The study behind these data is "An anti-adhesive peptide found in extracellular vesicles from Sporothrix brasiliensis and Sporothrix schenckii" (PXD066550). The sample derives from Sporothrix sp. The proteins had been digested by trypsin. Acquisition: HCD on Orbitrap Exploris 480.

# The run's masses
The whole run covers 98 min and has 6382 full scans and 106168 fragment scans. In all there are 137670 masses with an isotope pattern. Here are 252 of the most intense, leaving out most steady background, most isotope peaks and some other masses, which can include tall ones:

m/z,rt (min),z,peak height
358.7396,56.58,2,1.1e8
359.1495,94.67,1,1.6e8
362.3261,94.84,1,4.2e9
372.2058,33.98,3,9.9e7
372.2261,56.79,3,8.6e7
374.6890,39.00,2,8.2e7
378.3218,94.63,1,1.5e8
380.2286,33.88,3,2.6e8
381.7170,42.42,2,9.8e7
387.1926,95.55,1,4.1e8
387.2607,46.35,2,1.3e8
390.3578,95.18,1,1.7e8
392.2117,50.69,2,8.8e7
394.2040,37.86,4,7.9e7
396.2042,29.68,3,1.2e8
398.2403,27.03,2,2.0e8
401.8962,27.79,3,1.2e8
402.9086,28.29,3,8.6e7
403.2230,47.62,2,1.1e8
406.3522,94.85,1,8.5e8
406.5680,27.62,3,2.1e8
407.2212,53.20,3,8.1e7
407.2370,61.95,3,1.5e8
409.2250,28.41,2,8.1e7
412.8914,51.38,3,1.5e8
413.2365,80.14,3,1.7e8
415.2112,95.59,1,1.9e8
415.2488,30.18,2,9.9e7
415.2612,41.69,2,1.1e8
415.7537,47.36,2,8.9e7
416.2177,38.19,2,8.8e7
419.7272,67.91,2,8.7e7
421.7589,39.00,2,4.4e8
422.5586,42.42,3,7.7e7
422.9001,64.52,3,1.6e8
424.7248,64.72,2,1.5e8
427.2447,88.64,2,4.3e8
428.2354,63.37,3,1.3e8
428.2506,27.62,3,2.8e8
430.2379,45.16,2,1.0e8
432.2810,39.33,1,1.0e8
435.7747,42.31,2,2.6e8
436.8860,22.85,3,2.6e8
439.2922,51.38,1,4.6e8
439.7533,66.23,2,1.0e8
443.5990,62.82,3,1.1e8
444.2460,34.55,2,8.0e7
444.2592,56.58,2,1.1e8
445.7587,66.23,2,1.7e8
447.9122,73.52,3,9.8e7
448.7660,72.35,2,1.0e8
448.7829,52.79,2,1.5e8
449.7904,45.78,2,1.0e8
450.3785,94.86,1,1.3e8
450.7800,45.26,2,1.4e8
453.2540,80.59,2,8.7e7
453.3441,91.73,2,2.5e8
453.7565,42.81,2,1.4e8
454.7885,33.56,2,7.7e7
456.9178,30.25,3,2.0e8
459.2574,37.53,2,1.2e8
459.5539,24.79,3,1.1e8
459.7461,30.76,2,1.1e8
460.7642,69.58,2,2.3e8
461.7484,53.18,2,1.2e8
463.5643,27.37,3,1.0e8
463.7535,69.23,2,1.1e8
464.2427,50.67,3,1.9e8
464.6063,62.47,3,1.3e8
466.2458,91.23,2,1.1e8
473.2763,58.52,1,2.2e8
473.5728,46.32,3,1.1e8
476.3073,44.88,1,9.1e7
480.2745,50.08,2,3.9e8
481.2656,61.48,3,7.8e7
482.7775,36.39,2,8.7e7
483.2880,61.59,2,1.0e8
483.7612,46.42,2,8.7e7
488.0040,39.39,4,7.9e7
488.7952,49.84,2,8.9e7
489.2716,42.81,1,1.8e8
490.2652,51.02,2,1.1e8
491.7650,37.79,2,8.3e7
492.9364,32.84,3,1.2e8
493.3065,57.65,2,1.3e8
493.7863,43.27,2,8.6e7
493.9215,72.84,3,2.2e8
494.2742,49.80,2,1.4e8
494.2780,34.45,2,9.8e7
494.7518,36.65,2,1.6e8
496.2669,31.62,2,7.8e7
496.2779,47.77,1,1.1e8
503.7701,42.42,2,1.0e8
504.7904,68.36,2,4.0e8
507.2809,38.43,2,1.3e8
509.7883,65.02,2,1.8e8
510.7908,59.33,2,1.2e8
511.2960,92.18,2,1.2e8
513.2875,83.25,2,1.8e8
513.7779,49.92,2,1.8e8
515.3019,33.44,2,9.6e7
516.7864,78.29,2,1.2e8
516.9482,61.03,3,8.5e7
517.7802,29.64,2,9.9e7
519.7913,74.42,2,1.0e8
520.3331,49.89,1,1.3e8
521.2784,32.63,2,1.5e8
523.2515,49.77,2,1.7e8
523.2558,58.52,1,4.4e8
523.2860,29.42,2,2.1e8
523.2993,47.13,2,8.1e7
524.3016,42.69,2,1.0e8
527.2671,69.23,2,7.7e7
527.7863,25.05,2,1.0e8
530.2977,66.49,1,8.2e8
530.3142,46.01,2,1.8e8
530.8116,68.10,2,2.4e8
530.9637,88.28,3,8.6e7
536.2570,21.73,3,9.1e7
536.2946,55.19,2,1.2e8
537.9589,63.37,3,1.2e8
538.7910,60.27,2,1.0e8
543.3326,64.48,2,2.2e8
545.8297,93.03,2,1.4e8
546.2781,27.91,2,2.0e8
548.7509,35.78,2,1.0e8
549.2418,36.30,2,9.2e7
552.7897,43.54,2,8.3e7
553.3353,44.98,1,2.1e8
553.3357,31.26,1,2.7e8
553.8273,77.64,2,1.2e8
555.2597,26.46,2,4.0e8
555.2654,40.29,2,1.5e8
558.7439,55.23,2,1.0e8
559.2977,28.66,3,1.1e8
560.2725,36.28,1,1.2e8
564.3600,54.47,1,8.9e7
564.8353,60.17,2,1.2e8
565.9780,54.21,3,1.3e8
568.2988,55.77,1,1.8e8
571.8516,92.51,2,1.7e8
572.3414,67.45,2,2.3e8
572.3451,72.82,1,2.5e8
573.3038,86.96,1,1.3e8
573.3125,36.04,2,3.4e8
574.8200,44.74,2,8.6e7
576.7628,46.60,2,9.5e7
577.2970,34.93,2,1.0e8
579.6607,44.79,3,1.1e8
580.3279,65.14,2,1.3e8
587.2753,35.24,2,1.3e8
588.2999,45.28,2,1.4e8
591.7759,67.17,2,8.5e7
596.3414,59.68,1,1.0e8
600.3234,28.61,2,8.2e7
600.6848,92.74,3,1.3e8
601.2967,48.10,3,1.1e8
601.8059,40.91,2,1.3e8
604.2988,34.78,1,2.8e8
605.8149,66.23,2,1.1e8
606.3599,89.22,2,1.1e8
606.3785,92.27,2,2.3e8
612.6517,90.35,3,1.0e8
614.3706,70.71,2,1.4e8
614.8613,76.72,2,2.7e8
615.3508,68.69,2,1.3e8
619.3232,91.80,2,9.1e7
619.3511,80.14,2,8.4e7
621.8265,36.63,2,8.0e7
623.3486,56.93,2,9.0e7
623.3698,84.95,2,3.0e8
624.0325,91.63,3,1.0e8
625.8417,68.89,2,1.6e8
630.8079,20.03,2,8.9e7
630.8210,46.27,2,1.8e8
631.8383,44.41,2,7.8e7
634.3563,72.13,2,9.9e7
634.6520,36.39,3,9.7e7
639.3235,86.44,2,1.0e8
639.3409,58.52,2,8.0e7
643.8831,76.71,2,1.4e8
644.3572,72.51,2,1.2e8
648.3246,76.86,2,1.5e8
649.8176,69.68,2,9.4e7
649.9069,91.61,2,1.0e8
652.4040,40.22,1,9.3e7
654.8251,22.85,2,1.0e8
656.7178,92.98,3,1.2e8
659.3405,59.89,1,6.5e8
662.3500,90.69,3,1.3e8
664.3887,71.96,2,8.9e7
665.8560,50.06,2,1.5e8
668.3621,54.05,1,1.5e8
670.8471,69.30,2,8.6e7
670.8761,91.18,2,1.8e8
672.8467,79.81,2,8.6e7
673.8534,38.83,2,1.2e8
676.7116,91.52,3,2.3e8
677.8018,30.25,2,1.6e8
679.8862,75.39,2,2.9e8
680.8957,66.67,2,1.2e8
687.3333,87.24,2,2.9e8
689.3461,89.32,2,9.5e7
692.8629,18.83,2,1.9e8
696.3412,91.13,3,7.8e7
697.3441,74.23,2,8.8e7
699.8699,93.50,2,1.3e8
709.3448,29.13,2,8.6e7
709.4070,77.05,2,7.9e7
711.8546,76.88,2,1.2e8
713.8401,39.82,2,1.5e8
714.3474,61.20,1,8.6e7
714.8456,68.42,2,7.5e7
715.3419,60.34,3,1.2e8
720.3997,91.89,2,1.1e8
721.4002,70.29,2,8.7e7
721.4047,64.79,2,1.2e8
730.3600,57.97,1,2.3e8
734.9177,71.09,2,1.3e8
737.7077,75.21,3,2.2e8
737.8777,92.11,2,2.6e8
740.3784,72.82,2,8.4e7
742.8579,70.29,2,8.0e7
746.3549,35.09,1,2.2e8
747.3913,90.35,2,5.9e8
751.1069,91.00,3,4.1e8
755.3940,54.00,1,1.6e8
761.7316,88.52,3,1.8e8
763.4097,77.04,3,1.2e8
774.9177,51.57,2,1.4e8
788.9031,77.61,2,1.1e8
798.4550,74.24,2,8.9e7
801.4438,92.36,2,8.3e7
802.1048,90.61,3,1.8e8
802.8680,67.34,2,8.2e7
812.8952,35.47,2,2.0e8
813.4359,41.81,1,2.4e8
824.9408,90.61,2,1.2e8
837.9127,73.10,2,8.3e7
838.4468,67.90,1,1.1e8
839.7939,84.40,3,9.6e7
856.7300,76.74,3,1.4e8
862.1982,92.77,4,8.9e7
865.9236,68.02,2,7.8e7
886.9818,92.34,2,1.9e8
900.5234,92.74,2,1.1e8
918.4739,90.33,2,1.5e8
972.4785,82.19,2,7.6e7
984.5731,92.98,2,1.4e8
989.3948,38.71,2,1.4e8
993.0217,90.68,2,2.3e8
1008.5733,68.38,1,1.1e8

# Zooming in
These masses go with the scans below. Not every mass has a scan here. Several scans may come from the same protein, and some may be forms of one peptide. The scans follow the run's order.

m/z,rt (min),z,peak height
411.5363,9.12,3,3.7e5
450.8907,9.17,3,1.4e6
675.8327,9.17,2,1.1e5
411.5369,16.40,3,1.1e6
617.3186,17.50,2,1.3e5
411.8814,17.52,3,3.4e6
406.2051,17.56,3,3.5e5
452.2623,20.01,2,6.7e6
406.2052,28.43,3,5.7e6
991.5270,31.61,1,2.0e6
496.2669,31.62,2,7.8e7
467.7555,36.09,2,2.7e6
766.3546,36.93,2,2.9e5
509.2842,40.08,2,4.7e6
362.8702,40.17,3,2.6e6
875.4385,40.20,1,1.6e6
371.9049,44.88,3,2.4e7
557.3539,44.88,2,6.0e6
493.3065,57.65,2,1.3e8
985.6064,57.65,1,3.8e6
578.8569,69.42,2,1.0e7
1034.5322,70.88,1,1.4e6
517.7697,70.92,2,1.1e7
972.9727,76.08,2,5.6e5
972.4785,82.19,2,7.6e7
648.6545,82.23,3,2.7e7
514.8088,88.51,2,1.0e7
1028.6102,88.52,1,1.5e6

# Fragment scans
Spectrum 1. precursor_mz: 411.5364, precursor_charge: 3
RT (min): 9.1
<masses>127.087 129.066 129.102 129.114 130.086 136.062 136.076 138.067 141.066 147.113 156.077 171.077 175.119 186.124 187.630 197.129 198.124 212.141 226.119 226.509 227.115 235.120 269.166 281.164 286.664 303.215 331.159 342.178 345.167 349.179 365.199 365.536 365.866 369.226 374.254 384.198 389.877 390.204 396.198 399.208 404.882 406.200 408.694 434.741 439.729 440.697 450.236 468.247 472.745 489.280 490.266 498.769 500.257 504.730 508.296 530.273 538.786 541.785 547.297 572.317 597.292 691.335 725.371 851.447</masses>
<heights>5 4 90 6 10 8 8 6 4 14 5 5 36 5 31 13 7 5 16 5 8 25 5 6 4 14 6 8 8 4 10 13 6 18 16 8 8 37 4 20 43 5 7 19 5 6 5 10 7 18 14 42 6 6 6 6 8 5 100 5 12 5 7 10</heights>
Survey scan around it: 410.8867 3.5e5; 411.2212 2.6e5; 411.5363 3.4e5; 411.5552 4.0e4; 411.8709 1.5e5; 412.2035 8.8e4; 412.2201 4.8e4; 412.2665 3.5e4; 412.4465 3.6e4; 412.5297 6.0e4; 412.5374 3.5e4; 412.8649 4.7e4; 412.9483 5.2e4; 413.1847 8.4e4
Top hit: (pyro)-QLKDEM(ox)DAKR
Reliability: almost certain
From: Ribosomal protein L19 (RPL19B, A0ABP0BMC4, Sporothrix eucalyptigena)
Fragment annotation: 129.114 is imm. R, 175.119 is y1, 187.630 is y3²⁺, 197.129 is a2, 303.215 is y2, 374.254 is y3, 390.204 is precursor-CH4SO³⁺, 440.697 is y7²⁺, 450.236 is b4-H2O, 468.247 is b4, 489.280 is y4, 572.317 is y5-CH4SO, 597.292 is b5

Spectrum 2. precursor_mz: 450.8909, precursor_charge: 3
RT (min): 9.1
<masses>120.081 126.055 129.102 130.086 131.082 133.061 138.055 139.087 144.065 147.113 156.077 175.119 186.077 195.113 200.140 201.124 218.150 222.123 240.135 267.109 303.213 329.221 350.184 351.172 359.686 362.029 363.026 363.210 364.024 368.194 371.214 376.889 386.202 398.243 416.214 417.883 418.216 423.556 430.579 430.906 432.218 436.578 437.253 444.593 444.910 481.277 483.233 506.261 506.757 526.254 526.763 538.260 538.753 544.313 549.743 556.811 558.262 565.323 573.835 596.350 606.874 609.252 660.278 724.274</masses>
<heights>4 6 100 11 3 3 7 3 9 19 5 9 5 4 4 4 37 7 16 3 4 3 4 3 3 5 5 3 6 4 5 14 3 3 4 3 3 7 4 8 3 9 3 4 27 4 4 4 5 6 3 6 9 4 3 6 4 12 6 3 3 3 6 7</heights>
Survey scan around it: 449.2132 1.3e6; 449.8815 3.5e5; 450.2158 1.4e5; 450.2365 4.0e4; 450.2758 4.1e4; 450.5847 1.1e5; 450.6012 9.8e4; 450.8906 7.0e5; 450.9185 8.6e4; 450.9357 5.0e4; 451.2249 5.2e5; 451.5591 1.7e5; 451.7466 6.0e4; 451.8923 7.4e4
Top hit: EKQLKDEM(ox)DAK
Reliability: almost certain
From: Ribosomal protein L19 (RPL19B, A0ABP0BMC4, Sporothrix eucalyptigena)
Fragment annotation: 129.102 is y1-H2O, 130.086 is y1-NH3, 147.113 is y1, 200.140 is y2-H2O, 201.124 is y2-NH3, 218.150 is y2, 240.135 is b2-H2O, 368.194 is b3-H2O, 386.202 is b3, 416.214 is y4-CH4SO, 481.277 is b4-H2O, 483.233 is y8²⁺, 538.260 is y9-H2O²⁺, 538.753 is y9-NH3²⁺, 609.252 is y5, 660.278 is y6-CH4SO, 724.274 is y6

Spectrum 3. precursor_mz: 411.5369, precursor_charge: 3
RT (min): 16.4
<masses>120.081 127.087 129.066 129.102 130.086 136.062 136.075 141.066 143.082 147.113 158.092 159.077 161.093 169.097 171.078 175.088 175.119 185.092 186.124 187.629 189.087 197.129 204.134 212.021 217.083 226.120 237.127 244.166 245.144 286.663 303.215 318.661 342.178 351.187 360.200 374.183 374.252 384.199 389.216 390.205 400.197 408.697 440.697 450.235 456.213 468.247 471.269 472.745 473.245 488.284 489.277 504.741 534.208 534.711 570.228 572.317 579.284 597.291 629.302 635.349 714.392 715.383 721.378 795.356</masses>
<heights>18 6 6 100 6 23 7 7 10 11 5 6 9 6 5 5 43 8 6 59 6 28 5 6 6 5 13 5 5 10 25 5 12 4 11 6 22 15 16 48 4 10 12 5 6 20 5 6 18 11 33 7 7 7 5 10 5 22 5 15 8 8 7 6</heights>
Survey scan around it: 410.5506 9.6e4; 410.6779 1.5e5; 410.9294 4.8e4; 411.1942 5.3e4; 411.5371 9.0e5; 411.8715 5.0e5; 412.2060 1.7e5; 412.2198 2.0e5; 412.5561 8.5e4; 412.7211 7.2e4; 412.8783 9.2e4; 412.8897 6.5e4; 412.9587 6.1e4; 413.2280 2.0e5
Same precursor as scan 1, but 7 min later. Recurring here: scan 1's b4, b5, y1, y2, y3, y3²⁺, y4 and y7²⁺.
Top hit: (pyro)-QLKDEM(ox)DAKR
Reliability: almost certain
From: Ribosomal protein L19 (RPL19B, A0ABP0BMC4, Sporothrix eucalyptigena)
Fragment annotation: 158.092 is y1-NH3, 175.119 is y1, 187.629 is y3²⁺, 197.129 is a2, 245.144 is y4²⁺, 286.663 is y5-CH4SO²⁺, 303.215 is y2, 318.661 is y5²⁺, 374.252 is y3, 390.205 is precursor-CH4SO³⁺, 408.697 is y7-CH4SO²⁺, 440.697 is y7²⁺, 450.235 is b4-H2O, 468.247 is b4, 471.269 is y4-H2O, 472.745 is y8-CH4SO²⁺, 489.277 is y4, 504.741 is y8²⁺, 572.317 is y5-CH4SO, 579.284 is b5-H2O, 597.291 is b5, 795.356 is b7-CH4SO

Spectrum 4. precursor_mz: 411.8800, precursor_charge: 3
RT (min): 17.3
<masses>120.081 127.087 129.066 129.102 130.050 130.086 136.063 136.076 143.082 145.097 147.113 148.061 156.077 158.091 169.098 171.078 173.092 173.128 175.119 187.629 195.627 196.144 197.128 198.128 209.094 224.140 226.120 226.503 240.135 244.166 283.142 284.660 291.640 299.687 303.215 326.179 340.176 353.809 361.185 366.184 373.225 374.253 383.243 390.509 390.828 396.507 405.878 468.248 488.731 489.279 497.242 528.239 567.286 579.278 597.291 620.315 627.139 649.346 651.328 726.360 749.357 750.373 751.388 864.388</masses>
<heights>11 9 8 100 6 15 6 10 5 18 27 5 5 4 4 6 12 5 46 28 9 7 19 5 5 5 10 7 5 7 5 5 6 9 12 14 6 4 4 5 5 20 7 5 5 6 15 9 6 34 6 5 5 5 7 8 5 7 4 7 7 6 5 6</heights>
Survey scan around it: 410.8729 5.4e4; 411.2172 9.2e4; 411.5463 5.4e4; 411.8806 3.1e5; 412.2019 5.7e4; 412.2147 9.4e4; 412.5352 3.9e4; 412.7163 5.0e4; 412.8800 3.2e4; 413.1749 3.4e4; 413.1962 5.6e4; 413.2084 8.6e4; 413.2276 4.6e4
Against scan 3, the neutral mass is about 1.03 Da heavier. Recurring here: scan 3's y1, y2, y3, y3²⁺ and y4.
Top hit: QLKDEMDAKR
Reliability: almost certain
From: Ribosomal protein L19 (RPL19B, A0ABP0BMC4, Sporothrix eucalyptigena)
Fragment annotation: 158.091 is y1-NH3, 175.119 is y1, 187.629 is y3²⁺, 224.140 is b2-H2O, 303.215 is y2, 366.184 is y6-H2O²⁺, 374.253 is y3, 405.878 is precursor-H2O³⁺, 468.248 is b4-NH3, 489.279 is y4, 597.291 is b5-NH3, 620.315 is y5, 749.357 is y6, 864.388 is y7

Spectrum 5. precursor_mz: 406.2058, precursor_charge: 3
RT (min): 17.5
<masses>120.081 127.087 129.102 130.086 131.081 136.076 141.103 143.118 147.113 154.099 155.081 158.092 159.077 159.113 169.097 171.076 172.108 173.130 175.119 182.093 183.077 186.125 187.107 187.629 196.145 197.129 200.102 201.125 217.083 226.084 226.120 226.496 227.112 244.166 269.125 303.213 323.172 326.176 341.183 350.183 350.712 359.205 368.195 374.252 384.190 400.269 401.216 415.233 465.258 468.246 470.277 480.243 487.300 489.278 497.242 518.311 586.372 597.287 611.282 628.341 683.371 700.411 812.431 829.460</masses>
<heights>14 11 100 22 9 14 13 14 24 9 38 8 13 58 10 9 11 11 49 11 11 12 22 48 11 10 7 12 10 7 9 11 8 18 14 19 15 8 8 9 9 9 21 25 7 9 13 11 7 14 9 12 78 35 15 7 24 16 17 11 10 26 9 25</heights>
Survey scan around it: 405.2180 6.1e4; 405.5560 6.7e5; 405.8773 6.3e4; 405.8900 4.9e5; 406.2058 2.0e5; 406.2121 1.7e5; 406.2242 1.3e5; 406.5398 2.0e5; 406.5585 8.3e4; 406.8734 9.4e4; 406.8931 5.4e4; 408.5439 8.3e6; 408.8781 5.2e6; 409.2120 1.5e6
Compared with scan 1, this peptide measures about 15.99 Da lighter. Shared peaks include scan 1's b4, b5, y1, y2, y3, y3²⁺ and y4.
Top hit: (pyro)-QLKDEMDAKR
Reliability: almost certain
From: Ribosomal protein L19 (RPL19B, A0ABP0BMC4, Sporothrix eucalyptigena)
Fragment annotation: 158.092 is y1-NH3, 175.119 is y1, 187.629 is y3²⁺, 197.129 is a2, 303.213 is y2, 374.252 is y3, 468.246 is b4, 489.278 is y4, 597.287 is b5

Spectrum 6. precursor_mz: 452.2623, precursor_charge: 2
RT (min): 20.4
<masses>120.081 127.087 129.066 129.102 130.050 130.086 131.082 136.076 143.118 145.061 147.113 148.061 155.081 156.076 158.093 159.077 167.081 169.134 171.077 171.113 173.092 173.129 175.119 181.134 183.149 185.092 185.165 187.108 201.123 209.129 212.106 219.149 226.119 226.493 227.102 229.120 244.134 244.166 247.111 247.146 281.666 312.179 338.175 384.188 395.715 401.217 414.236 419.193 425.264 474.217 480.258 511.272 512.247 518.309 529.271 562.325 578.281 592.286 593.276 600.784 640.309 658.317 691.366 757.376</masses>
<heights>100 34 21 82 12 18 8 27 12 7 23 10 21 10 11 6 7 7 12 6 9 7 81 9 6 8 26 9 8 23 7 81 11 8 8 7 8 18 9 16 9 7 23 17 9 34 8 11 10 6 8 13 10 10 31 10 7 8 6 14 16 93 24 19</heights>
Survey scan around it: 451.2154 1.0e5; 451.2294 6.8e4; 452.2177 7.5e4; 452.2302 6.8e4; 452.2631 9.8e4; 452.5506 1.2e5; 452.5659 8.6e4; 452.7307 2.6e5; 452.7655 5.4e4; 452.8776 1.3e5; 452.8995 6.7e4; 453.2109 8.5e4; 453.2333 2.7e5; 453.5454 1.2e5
Top hit: LVEHIHR
Reliability: almost certain
From: Ribosomal protein L19 (RPL19B, A0ABP0BMC4, Sporothrix eucalyptigena)
Fragment annotation: 158.093 is y1-NH3, 175.119 is y1, 185.165 is a2, 281.666 is y4²⁺, 312.179 is y2, 425.264 is y3, 562.325 is y4, 691.366 is y5

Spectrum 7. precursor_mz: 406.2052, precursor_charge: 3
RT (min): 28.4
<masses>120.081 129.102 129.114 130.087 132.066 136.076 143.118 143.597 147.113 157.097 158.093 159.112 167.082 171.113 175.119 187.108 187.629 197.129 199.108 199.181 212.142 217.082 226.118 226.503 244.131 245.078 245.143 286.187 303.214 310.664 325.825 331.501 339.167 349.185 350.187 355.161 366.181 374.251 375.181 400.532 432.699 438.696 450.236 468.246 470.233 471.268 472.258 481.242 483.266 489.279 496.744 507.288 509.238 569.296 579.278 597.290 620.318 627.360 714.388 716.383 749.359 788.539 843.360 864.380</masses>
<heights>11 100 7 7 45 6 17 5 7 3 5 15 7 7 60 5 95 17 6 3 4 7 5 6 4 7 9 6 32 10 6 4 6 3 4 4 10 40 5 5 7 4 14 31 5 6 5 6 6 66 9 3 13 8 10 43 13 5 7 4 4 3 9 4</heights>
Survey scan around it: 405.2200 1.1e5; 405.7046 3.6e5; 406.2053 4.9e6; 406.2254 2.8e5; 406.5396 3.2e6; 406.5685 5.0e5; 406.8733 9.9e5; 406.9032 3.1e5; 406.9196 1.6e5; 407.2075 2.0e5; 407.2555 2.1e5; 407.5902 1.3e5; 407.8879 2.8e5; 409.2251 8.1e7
Same precursor as scan 5, but 11 min later. The peaks in common include scan 5's b4, b5, y1, y2, y3, y3²⁺ and y4.
Top hit: (pyro)-QLKDEMDAKR
Reliability: almost certain
From: Ribosomal protein L19 (RPL19B, A0ABP0BMC4, Sporothrix eucalyptigena)
Fragment annotation: 129.114 is imm. R, 143.597 is y2-NH3²⁺, 158.093 is y1-NH3, 175.119 is y1, 187.629 is y3²⁺, 197.129 is a2, 217.082 is int. DE-CO, 244.131 is int. KD, 245.078 is int. DE, 245.143 is y4²⁺, 286.187 is y2-NH3, 303.214 is y2, 310.664 is y5²⁺, 331.501 is y8³⁺, 366.181 is y6-H2O²⁺, 374.251 is y3, 375.181 is y6²⁺, 400.532 is precursor-NH3³⁺, 432.699 is y7²⁺, 450.236 is b4-H2O, 468.246 is b4, 471.268 is y4-H2O, 472.258 is y4-NH3, 489.279 is y4, 496.744 is y8²⁺, 569.296 is a5, 579.278 is b5-H2O, 597.290 is b5, 620.318 is y5, 749.359 is y6, 843.360 is b7, 864.380 is y7

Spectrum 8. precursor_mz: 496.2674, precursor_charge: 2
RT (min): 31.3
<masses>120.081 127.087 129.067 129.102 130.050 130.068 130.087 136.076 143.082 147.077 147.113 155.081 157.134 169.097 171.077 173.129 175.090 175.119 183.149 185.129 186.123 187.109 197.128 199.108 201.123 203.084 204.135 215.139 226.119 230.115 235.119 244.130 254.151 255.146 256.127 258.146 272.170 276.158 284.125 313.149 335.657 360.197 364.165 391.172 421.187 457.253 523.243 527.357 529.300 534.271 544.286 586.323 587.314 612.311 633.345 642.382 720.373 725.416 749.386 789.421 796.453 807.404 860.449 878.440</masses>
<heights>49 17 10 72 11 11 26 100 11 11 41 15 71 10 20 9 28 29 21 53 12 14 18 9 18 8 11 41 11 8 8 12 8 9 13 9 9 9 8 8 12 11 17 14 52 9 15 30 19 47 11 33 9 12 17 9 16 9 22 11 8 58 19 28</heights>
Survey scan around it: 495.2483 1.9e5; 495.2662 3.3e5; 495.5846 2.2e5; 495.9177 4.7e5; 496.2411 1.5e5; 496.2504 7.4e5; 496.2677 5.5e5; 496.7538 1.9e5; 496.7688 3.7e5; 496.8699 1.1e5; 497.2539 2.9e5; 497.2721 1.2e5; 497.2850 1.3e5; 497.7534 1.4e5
Top hit: LASSVLGC(cam)GK
Reliability: almost certain
From: Ribosomal protein L19 (RPL19B, A0ABP0BMC4, Sporothrix eucalyptigena)
Fragment annotation: 129.102 is y1-H2O, 130.087 is y1-NH3, 147.113 is y1, 157.134 is a2, 185.129 is b2, 186.123 is y2-H2O, 187.109 is y2-NH3, 204.135 is y2, 254.151 is b3-H2O, 364.165 is y3, 421.187 is y4, 534.271 is y5, 633.345 is y6, 720.373 is y7, 807.404 is y8, 878.440 is y9

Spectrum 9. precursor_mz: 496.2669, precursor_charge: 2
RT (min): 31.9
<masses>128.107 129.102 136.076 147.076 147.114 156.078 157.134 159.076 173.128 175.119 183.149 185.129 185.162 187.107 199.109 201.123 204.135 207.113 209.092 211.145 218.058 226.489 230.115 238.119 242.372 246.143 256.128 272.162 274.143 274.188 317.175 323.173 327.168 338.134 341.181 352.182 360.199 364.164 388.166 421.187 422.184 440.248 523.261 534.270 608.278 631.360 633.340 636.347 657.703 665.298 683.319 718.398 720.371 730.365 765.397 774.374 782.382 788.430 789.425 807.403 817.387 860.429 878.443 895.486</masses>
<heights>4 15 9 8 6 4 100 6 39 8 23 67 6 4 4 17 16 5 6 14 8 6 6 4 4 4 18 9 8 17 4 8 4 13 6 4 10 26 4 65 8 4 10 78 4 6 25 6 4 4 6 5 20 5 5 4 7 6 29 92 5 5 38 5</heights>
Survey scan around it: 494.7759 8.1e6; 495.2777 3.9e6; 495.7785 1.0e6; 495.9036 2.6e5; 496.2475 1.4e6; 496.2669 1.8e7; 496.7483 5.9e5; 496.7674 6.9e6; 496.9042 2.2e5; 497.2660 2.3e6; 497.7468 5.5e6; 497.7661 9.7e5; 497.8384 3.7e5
The same precursor as scan 8. Shared peaks include that scan's y2, y3, y4, y5, y6, y7, y8 and y9.
Top hit: LASSVLGC(cam)GK
Reliability: almost certain
From: Ribosomal protein L19 (RPL19B, A0ABP0BMC4, Sporothrix eucalyptigena)
Fragment annotation: 129.102 is y1-H2O, 147.114 is y1, 157.134 is a2, 159.076 is int. AS, 185.129 is b2, 187.107 is y2-NH3, 204.135 is y2, 218.058 is int. GC(cam), 272.162 is b3, 317.175 is y6²⁺, 341.181 is b4-H2O, 364.164 is y3, 388.166 is int. LGC(cam)G, 421.187 is y4, 440.248 is b5-H2O, 534.270 is y5, 633.340 is y6, 720.371 is y7, 807.403 is y8, 860.429 is y9-H2O, 878.443 is y9

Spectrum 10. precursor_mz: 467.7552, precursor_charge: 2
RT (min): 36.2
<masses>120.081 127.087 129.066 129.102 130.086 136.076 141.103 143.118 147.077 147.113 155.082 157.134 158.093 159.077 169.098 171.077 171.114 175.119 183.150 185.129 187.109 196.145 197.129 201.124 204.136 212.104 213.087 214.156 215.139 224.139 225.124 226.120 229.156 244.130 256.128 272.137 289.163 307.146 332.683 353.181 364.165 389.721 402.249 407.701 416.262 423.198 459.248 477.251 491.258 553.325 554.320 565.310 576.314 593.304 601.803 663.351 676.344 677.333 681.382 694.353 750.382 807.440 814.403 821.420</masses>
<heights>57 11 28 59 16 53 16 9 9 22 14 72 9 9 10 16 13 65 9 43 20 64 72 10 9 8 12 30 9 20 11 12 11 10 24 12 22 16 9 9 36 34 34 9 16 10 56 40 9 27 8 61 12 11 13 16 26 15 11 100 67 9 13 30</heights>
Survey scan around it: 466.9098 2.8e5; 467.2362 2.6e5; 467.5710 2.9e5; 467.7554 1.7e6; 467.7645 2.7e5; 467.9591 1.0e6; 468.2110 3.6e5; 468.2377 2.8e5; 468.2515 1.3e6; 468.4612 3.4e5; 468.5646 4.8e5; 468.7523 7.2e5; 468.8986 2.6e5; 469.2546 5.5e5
Compared with scan 9, this peptide measures about 57.02 Da lighter. Shared peaks include scan 9's b2, y1 and y2. Shifted by that mass: scan 9's y3 to 307.146, y4 to 364.165, y5 to 477.251, y6 to 576.314, y7 to 663.351.
Top hit: LASSVLGCGK
Reliability: almost certain
From: Ribosomal protein L19 (RPL19B, A0ABP0BMC4, Sporothrix eucalyptigena)
Fragment annotation: 129.102 is y1-H2O, 130.086 is y1-NH3, 147.113 is y1, 157.134 is a2, 185.129 is b2, 187.109 is y2-NH3, 204.136 is y2, 307.146 is y3, 364.165 is y4, 459.248 is precursor-NH3²⁺, 477.251 is y5, 576.314 is y6, 663.351 is y7, 750.382 is y8, 821.420 is y9

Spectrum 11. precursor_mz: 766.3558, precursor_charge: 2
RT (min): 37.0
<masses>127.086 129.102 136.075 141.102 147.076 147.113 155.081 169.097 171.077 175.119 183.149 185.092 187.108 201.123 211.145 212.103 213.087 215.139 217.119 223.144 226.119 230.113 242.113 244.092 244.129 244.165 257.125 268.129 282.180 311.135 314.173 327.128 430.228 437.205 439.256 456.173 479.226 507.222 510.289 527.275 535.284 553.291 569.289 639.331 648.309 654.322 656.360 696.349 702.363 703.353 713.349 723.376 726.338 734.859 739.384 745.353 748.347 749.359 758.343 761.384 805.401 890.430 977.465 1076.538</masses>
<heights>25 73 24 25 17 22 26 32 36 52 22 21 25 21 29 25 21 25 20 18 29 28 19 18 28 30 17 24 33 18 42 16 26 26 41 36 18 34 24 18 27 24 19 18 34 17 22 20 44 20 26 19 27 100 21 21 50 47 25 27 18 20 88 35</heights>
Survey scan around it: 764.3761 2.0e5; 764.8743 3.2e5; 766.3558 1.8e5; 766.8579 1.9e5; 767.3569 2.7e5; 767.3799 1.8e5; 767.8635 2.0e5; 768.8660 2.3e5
Top hit: DPNEVSEISNANSR
Reliability: almost certain
From: Ribosomal protein L19 (RPL19B, A0ABP0BMC4, Sporothrix eucalyptigena)
Fragment annotation: 175.119 is y1, 185.092 is a2, 213.087 is b2, 327.128 is b3, 437.205 is y8-NH3²⁺, 456.173 is b4, 648.309 is y6, 761.384 is y7, 890.430 is y8, 977.465 is y9, 1076.538 is y10

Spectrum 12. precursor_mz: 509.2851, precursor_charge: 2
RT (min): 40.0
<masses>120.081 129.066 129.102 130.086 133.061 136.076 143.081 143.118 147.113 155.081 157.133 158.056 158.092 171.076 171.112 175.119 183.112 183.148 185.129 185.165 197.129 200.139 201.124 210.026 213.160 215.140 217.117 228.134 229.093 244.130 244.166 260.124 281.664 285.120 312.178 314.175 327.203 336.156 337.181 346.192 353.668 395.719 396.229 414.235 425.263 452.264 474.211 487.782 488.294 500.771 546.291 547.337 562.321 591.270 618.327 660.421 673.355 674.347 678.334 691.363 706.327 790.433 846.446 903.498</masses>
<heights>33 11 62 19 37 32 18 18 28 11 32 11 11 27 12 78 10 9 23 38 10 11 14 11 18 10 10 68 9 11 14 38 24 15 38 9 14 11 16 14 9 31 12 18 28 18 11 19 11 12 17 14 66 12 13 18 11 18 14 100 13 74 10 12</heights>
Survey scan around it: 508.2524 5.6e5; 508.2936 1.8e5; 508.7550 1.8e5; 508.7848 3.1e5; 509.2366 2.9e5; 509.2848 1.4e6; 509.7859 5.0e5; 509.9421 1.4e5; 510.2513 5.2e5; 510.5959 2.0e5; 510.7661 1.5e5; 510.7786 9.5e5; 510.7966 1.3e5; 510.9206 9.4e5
Compared with scan 6, this peptide measures about 114.05 Da heavier. Recurring here: scan 6's y1, y2, y3, y4, y4²⁺ and y5.
Top hit: (carb)-ALVEHIHR
Reliability: highly likely
From: Ribosomal protein L19 (RPL19B, A0ABP0BMC4, Sporothrix eucalyptigena)
Fragment annotation: 158.092 is y1-NH3, 175.119 is y1, 185.165 is int. LV-CO, 200.139 is a2, 213.160 is int. LV, 228.134 is b2, 281.664 is y4²⁺, 312.178 is y2, 327.203 is b3, 337.181 is y5-H2O²⁺, 395.719 is y6²⁺, 425.263 is y3, 452.264 is y7²⁺, 500.771 is precursor-NH3²⁺, 562.321 is y4, 673.355 is y5-H2O, 691.363 is y5, 790.433 is y6

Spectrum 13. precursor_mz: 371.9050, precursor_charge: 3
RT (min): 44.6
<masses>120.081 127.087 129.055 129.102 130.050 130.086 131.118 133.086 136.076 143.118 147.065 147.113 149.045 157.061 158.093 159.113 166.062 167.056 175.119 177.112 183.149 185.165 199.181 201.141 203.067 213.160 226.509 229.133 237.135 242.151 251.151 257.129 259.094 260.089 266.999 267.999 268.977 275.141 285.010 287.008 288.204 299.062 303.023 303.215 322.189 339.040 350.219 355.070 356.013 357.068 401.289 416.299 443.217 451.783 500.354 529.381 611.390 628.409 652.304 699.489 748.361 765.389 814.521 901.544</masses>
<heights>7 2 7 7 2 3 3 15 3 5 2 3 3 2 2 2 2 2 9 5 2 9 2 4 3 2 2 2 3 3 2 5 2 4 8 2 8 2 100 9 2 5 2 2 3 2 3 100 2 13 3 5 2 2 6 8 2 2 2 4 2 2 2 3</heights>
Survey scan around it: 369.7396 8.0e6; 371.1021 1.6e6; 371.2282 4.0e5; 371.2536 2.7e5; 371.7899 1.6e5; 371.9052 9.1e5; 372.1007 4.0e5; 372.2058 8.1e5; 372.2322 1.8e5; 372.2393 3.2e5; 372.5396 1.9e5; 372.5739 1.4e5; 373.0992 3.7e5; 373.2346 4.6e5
Top hit: LVSDGLIIRK
Reliability: highly likely
From: Ribosomal protein L19 (RPL19B, A0ABP0BMC4, Sporothrix eucalyptigena)
Fragment annotation: 129.102 is y1-H2O, 130.086 is y1-NH3, 147.113 is y1, 185.165 is a2, 213.160 is b2, 303.215 is y2, 416.299 is y3, 529.381 is y4, 699.489 is y6, 814.521 is y7, 901.544 is y8

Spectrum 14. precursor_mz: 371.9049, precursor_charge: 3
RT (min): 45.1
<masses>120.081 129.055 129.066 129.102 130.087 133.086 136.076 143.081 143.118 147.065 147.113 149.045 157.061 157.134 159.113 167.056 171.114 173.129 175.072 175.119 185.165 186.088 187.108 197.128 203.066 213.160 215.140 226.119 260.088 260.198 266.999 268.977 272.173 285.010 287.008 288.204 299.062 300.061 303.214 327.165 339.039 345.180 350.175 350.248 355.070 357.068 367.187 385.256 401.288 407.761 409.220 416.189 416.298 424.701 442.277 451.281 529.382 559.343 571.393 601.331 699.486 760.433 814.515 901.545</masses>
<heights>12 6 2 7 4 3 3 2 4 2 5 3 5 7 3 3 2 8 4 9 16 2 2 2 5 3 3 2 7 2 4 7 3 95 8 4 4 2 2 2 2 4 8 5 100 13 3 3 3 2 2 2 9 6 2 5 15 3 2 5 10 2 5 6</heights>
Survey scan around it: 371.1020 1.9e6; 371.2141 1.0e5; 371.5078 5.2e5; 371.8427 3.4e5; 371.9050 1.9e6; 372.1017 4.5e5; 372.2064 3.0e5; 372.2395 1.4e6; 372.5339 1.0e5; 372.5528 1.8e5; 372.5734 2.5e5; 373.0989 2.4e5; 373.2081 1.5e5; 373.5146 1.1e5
The same precursor as scan 13. Recurring here: scan 13's b2, y1, y2, y3, y4, y6, y7 and y8.
Top hit: LVSDGLIIRK
Reliability: almost certain
From: Ribosomal protein L19 (RPL19B, A0ABP0BMC4, Sporothrix eucalyptigena)
Fragment annotation: 129.102 is y1-H2O, 130.087 is y1-NH3, 147.113 is y1, 185.165 is a2, 213.160 is b2, 303.214 is y2, 350.248 is y6²⁺, 407.761 is y7²⁺, 416.298 is y3, 451.281 is y8²⁺, 529.382 is y4, 699.486 is y6, 814.515 is y7, 901.545 is y8

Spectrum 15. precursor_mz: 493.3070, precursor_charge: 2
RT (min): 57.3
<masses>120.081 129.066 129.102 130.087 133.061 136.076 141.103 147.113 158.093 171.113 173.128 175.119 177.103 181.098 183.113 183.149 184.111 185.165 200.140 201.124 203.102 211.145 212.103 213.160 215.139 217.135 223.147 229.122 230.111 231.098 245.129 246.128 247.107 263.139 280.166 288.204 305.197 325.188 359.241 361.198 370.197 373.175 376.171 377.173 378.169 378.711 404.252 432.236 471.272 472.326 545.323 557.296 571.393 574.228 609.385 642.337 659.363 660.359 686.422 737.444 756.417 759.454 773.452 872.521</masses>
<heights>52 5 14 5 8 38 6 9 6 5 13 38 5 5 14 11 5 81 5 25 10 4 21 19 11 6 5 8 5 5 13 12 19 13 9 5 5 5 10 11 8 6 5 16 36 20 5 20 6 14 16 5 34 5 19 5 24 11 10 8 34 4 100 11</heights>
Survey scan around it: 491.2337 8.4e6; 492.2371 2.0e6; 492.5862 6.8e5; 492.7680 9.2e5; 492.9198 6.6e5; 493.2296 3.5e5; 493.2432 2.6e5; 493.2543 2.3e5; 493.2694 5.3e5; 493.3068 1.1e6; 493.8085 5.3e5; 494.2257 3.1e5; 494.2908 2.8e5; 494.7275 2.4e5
Against scan 14, this peptide measures about 128.09 Da lighter. The peaks in common include that scan's b2. Moved by the same mass: that scan's y2 to 175.119 (y1 here), y3 to 288.204 (y2 here), y6 to 571.393 (y5 here), y7 to 686.422 (y6 here), y8 to 773.452 (y7 here).
Top hit: LVSDGLIIR
Reliability: almost certain
From: Ribosomal protein L19 (RPL19B, A0ABP0BMC4, Sporothrix eucalyptigena)
Fragment annotation: 158.093 is y1-NH3, 175.119 is y1, 185.165 is a2, 213.160 is b2, 288.204 is y2, 373.175 is int. SDGL, 571.393 is y5, 686.422 is y6, 773.452 is y7, 872.521 is y8
Likely co-fragmented peptide: QYAGDGFQHLALR/3 at m/z 492.59, with 359.241 is y3, 472.326 is y4, 609.385 is y5, 737.444 is y6

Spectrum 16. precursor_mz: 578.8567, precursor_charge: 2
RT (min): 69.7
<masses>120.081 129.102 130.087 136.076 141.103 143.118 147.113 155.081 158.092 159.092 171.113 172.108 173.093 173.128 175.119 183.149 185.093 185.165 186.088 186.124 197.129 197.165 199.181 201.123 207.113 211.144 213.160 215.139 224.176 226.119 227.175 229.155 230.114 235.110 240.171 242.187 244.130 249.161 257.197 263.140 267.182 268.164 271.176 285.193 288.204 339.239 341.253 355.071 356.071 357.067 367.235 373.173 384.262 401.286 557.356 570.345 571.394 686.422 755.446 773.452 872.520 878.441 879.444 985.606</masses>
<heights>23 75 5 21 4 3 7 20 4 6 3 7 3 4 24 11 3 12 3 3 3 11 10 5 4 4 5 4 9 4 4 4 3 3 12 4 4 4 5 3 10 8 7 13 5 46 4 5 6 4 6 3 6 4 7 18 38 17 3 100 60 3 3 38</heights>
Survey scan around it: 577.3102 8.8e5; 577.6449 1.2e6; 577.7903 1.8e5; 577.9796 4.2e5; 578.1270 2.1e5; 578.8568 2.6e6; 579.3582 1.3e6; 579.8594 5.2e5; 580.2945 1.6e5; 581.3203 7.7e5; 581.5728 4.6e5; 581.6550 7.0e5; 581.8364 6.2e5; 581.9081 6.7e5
Compared with scan 15, this peptide measures about 171.10 Da heavier. The peaks in common include that scan's y1, y2, y5, y6, y7 and y8. Shifted by that mass: scan 15's b2 to 384.262 (b3 here).
Top hit: (carb)-KLVSDGLIIR
Reliability: highly likely
From: Ribosomal protein L19 (RPL19B, A0ABP0BMC4, Sporothrix eucalyptigena)
Fragment annotation: 143.118 is int. GL-CO, 158.092 is y1-NH3, 171.113 is int. GL, 172.108 is b1, 175.119 is y1, 185.165 is int. LV-CO, 199.181 is int. LI-CO, 213.160 is int. LV, 227.175 is int. LI, 257.197 is a2, 267.182 is b2-H2O, 268.164 is b2-NH3, 271.176 is y2-NH3, 285.193 is b2, 288.204 is y2, 367.235 is b3-NH3, 373.173 is int. SDGL, 384.262 is b3, 401.286 is y3, 570.345 is precursor-NH3²⁺, 571.394 is y5, 686.422 is y6, 755.446 is y7-H2O, 773.452 is y7, 872.520 is y8, 985.606 is y9

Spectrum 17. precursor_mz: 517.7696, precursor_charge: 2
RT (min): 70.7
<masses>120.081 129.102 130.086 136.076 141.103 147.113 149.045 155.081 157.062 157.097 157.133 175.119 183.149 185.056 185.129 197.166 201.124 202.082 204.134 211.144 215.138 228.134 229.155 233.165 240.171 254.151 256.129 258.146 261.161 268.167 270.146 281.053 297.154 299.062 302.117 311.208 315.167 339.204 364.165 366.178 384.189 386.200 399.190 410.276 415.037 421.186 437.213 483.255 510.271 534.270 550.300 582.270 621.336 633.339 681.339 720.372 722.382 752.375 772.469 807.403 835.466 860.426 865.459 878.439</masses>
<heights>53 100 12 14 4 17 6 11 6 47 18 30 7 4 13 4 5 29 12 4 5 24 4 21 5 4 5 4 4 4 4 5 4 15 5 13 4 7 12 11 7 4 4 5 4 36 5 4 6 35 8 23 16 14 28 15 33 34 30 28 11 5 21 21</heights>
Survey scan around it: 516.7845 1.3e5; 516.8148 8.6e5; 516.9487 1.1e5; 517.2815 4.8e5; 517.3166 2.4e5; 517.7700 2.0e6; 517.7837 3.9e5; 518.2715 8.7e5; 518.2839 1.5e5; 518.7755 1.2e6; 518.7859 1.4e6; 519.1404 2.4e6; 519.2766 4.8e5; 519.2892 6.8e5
Compared with scan 8, this peptide measures about 43.00 Da heavier. Recurring here: scan 8's y2, y3, y4, y5, y6, y7, y8 and y9. Moved by the same mass: that scan's b2 to 228.134.
Top hit: (carb)-LASSVLGC(cam)GK
Reliability: highly likely
From: Ribosomal protein L19 (RPL19B, A0ABP0BMC4, Sporothrix eucalyptigena)
Fragment annotation: 129.102 is a1, 130.086 is y1-NH3, 147.113 is y1, 157.097 is b1, 204.134 is y2, 228.134 is b2, 297.154 is b3-H2O, 315.167 is b3, 364.165 is y3, 384.189 is b4-H2O, 421.186 is y4, 483.255 is b5-H2O, 534.270 is y5, 633.339 is y6, 720.372 is y7, 807.403 is y8, 860.426 is y9-H2O, 878.439 is y9

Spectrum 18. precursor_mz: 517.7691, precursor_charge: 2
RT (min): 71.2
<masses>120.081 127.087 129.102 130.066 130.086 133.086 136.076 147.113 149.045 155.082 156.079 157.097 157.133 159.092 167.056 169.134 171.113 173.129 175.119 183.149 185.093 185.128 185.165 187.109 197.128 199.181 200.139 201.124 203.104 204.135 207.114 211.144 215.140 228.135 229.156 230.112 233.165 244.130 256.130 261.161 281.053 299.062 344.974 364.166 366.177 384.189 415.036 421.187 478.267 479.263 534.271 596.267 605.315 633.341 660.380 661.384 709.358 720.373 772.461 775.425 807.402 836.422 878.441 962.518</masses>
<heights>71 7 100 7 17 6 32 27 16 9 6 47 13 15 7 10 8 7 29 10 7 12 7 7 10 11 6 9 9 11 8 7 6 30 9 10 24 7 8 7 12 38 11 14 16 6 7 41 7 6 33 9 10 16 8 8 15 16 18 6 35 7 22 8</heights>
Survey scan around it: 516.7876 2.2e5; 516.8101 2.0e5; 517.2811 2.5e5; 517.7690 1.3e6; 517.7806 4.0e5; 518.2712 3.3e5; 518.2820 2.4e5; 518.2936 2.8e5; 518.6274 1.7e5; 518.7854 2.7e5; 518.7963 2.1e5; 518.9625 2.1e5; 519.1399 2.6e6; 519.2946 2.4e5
Same precursor as scan 17. Shared peaks include that scan's y2, y3, y4, y5, y6, y7, y8 and y9.
Top hit: (carb)-LASSVLGC(cam)GK
Reliability: highly likely
From: Ribosomal protein L19 (RPL19B, A0ABP0BMC4, Sporothrix eucalyptigena)
Fragment annotation: 129.102 is a1, 130.086 is y1-NH3, 147.113 is y1, 157.097 is b1, 171.113 is int. LG, 187.109 is y2-NH3, 200.139 is a2, 204.135 is y2, 228.135 is b2, 364.166 is y3, 384.189 is b4-H2O, 421.187 is y4, 534.271 is y5, 633.341 is y6, 720.373 is y7, 807.402 is y8, 878.441 is y9

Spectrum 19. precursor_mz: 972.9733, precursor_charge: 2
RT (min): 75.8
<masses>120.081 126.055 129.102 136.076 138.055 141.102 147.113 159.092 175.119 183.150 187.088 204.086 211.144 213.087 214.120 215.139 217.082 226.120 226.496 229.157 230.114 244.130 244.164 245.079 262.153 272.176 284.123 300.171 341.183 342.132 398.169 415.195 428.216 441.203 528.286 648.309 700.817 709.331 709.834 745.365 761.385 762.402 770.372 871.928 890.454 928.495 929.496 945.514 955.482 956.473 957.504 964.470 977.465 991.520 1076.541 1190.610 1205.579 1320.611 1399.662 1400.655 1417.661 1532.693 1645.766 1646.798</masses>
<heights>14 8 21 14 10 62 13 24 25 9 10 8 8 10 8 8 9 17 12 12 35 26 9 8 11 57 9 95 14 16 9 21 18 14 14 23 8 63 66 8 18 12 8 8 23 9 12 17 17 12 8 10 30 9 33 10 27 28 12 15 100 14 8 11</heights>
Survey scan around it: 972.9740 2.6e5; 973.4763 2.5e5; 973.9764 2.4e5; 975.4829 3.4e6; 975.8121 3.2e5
Relative to scan 11, the neutral mass is about 413.23 Da heavier. Recurring here: that scan's y1, y6, y7, y9 and y10.
Top hit: IWLDPN(deam)EVSEISNANSR
Reliability: almost certain
From: Ribosomal protein L19 (RPL19B, A0ABP0BMC4, Sporothrix eucalyptigena)
Fragment annotation: 159.092 is imm. W, 175.119 is y1, 213.087 is int. DP, 217.082 is int. SE, 245.079 is int. N(deam)E, 262.153 is y2, 272.176 is a2, 300.171 is b2, 342.132 is int. PN(deam)E, 441.203 is int. LDPN(deam), 528.286 is b4, 648.309 is y6, 700.817 is y13-NH3²⁺, 709.331 is y13²⁺, 709.834 is y13²⁺ isotope, 761.385 is y7, 964.470 is precursor-NH3²⁺, 977.465 is y9, 1076.541 is y10, 1205.579 is y11, 1320.611 is y12, 1399.662 is y13-H2O, 1400.655 is y13-NH3, 1417.661 is y13, 1532.693 is y14, 1645.766 is y15

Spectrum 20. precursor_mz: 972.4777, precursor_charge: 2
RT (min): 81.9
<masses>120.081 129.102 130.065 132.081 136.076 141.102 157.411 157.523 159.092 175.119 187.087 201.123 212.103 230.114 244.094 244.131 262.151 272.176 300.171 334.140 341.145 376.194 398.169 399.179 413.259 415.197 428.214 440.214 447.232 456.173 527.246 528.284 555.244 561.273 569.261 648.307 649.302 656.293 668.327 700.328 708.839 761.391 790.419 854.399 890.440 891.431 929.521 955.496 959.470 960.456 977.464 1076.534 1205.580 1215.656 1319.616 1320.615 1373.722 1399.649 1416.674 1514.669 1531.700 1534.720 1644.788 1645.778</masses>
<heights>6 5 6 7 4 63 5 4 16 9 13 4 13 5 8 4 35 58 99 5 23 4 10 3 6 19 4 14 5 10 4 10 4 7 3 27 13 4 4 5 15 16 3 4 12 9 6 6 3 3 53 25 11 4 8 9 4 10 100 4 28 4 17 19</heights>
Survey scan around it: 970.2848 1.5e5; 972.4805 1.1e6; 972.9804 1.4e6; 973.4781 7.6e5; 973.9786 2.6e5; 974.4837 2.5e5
Relative to scan 19, this peptide measures about 0.99 Da lighter. Recurring here: that scan's b4, y1, y2, y6, y7, y9, y10 and y11. Moved by the same mass, divided by the ion's charge: scan 19's y12 to 1319.616, y13 to 1416.674, y13²⁺ to 708.839, y14 to 1531.700, y15 to 1644.788.
Top hit: IWLDPNEVSEISNANSR
Reliability: almost certain
From: Ribosomal protein L19 (RPL19B, A0ABP0BMC4, Sporothrix eucalyptigena)
Fragment annotation: 159.092 is imm. W, 175.119 is y1, 201.123 is int. IS, 212.103 is int. PN, 244.094 is int. NE, 262.151 is y2, 272.176 is a2, 300.171 is b2, 341.145 is int. PNE, 376.194 is y3, 413.259 is b3, 415.197 is int. WLD, 440.214 is int. LDPN, 447.232 is y4, 456.173 is int. DPNE, 527.246 is int. PNEVS, 528.284 is b4, 561.273 is y5, 648.307 is y6, 656.293 is int. PNEVSE, 700.328 is y13-NH3²⁺, 708.839 is y13²⁺, 761.391 is y7, 890.440 is y8, 977.464 is y9, 1076.534 is y10, 1205.580 is y11, 1319.616 is y12, 1320.615 is y12 isotope, 1399.649 is y13-NH3, 1416.674 is y13, 1514.669 is y14-NH3, 1531.700 is y14, 1644.788 is y15, 1645.778 is y15 isotope

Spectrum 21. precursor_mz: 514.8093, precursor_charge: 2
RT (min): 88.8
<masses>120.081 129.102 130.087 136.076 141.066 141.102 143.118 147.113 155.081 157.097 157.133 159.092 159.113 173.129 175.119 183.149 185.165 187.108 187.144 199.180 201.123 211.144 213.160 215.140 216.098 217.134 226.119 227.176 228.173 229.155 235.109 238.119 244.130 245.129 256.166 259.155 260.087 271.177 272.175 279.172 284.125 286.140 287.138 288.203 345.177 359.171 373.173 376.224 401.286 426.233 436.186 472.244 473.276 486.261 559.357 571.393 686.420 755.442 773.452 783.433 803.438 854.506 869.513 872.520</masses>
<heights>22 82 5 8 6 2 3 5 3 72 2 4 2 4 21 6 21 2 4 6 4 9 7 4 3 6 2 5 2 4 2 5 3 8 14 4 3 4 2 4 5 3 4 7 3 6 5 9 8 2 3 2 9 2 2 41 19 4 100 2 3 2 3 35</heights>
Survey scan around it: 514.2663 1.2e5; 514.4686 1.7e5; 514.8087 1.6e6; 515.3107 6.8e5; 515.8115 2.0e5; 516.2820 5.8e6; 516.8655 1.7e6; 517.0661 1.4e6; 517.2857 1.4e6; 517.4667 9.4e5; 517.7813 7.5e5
Relative to scan 15, the neutral mass is about 43.00 Da heavier. Recurring here: scan 15's y1, y2, y5, y6, y7 and y8. Moved by the same mass: that scan's b2 to 256.166.
Top hit: (carb)-LVSDGLIIR
Reliability: highly likely
From: Ribosomal protein L19 (RPL19B, A0ABP0BMC4, Sporothrix eucalyptigena)
Fragment annotation: 129.102 is a1, 157.097 is b1, 159.113 is int. VS-CO, 175.119 is y1, 187.108 is int. VS, 199.180 is int. LI-CO, 227.176 is int. LI, 228.173 is a2, 256.166 is b2, 260.087 is int. SDG, 271.177 is y2-NH3, 286.140 is int. DGL, 288.203 is y2, 373.173 is int. SDGL, 401.286 is y3, 571.393 is y5, 686.420 is y6, 755.442 is y7-H2O, 773.452 is y7, 854.506 is b8, 872.520 is y8

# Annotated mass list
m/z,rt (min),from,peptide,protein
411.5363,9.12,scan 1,(pyro)-QLKDEM(ox)DAKR,RPL19B
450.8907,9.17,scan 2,EKQLKDEM(ox)DAK,RPL19B
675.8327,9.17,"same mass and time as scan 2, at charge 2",EKQLKDEM(ox)DAK,RPL19B
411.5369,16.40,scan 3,(pyro)-QLKDEM(ox)DAKR,RPL19B
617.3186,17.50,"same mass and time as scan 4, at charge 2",QLKDEMDAKR,RPL19B
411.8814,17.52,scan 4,QLKDEMDAKR,RPL19B
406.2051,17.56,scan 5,(pyro)-QLKDEMDAKR,RPL19B
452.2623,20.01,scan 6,LVEHIHR,RPL19B
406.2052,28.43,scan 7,(pyro)-QLKDEMDAKR,RPL19B
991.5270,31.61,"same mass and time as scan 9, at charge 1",LASSVLGC(cam)GK,RPL19B
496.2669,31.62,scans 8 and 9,LASSVLGC(cam)GK,RPL19B
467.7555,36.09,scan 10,LASSVLGCGK,RPL19B
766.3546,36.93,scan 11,DPNEVSEISNANSR,RPL19B
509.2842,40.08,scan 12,(carb)-ALVEHIHR,RPL19B
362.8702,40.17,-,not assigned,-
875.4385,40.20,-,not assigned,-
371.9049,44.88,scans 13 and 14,LVSDGLIIRK,RPL19B
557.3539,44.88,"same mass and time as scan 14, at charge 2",LVSDGLIIRK,RPL19B
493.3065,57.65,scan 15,LVSDGLIIR,RPL19B
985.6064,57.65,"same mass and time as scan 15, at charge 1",LVSDGLIIR,RPL19B
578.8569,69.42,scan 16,(carb)-KLVSDGLIIR,RPL19B
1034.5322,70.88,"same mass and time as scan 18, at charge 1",(carb)-LASSVLGC(cam)GK,RPL19B
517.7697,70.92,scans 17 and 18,(carb)-LASSVLGC(cam)GK,RPL19B
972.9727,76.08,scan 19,IWLDPN(deam)EVSEISNANSR,RPL19B
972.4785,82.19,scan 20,IWLDPNEVSEISNANSR,RPL19B
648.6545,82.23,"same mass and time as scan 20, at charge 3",IWLDPNEVSEISNANSR,RPL19B
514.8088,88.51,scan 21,(carb)-LVSDGLIIR,RPL19B
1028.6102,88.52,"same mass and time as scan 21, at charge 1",(carb)-LVSDGLIIR,RPL19B

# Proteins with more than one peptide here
- Scans 1, 2, 3, 4, 5, 6, 7, 8, 9, 10, 11, 12, 13, 14, 15, 16, 17, 18, 19, 20 and 21: 10 peptides of Ribosomal protein L19 (RPL19B, A0ABP0BMC4, Sporothrix eucalyptigena). These scans cover residues 55-64, 67-83, 88-98, 182-189 and 197-208 of its 237 residues.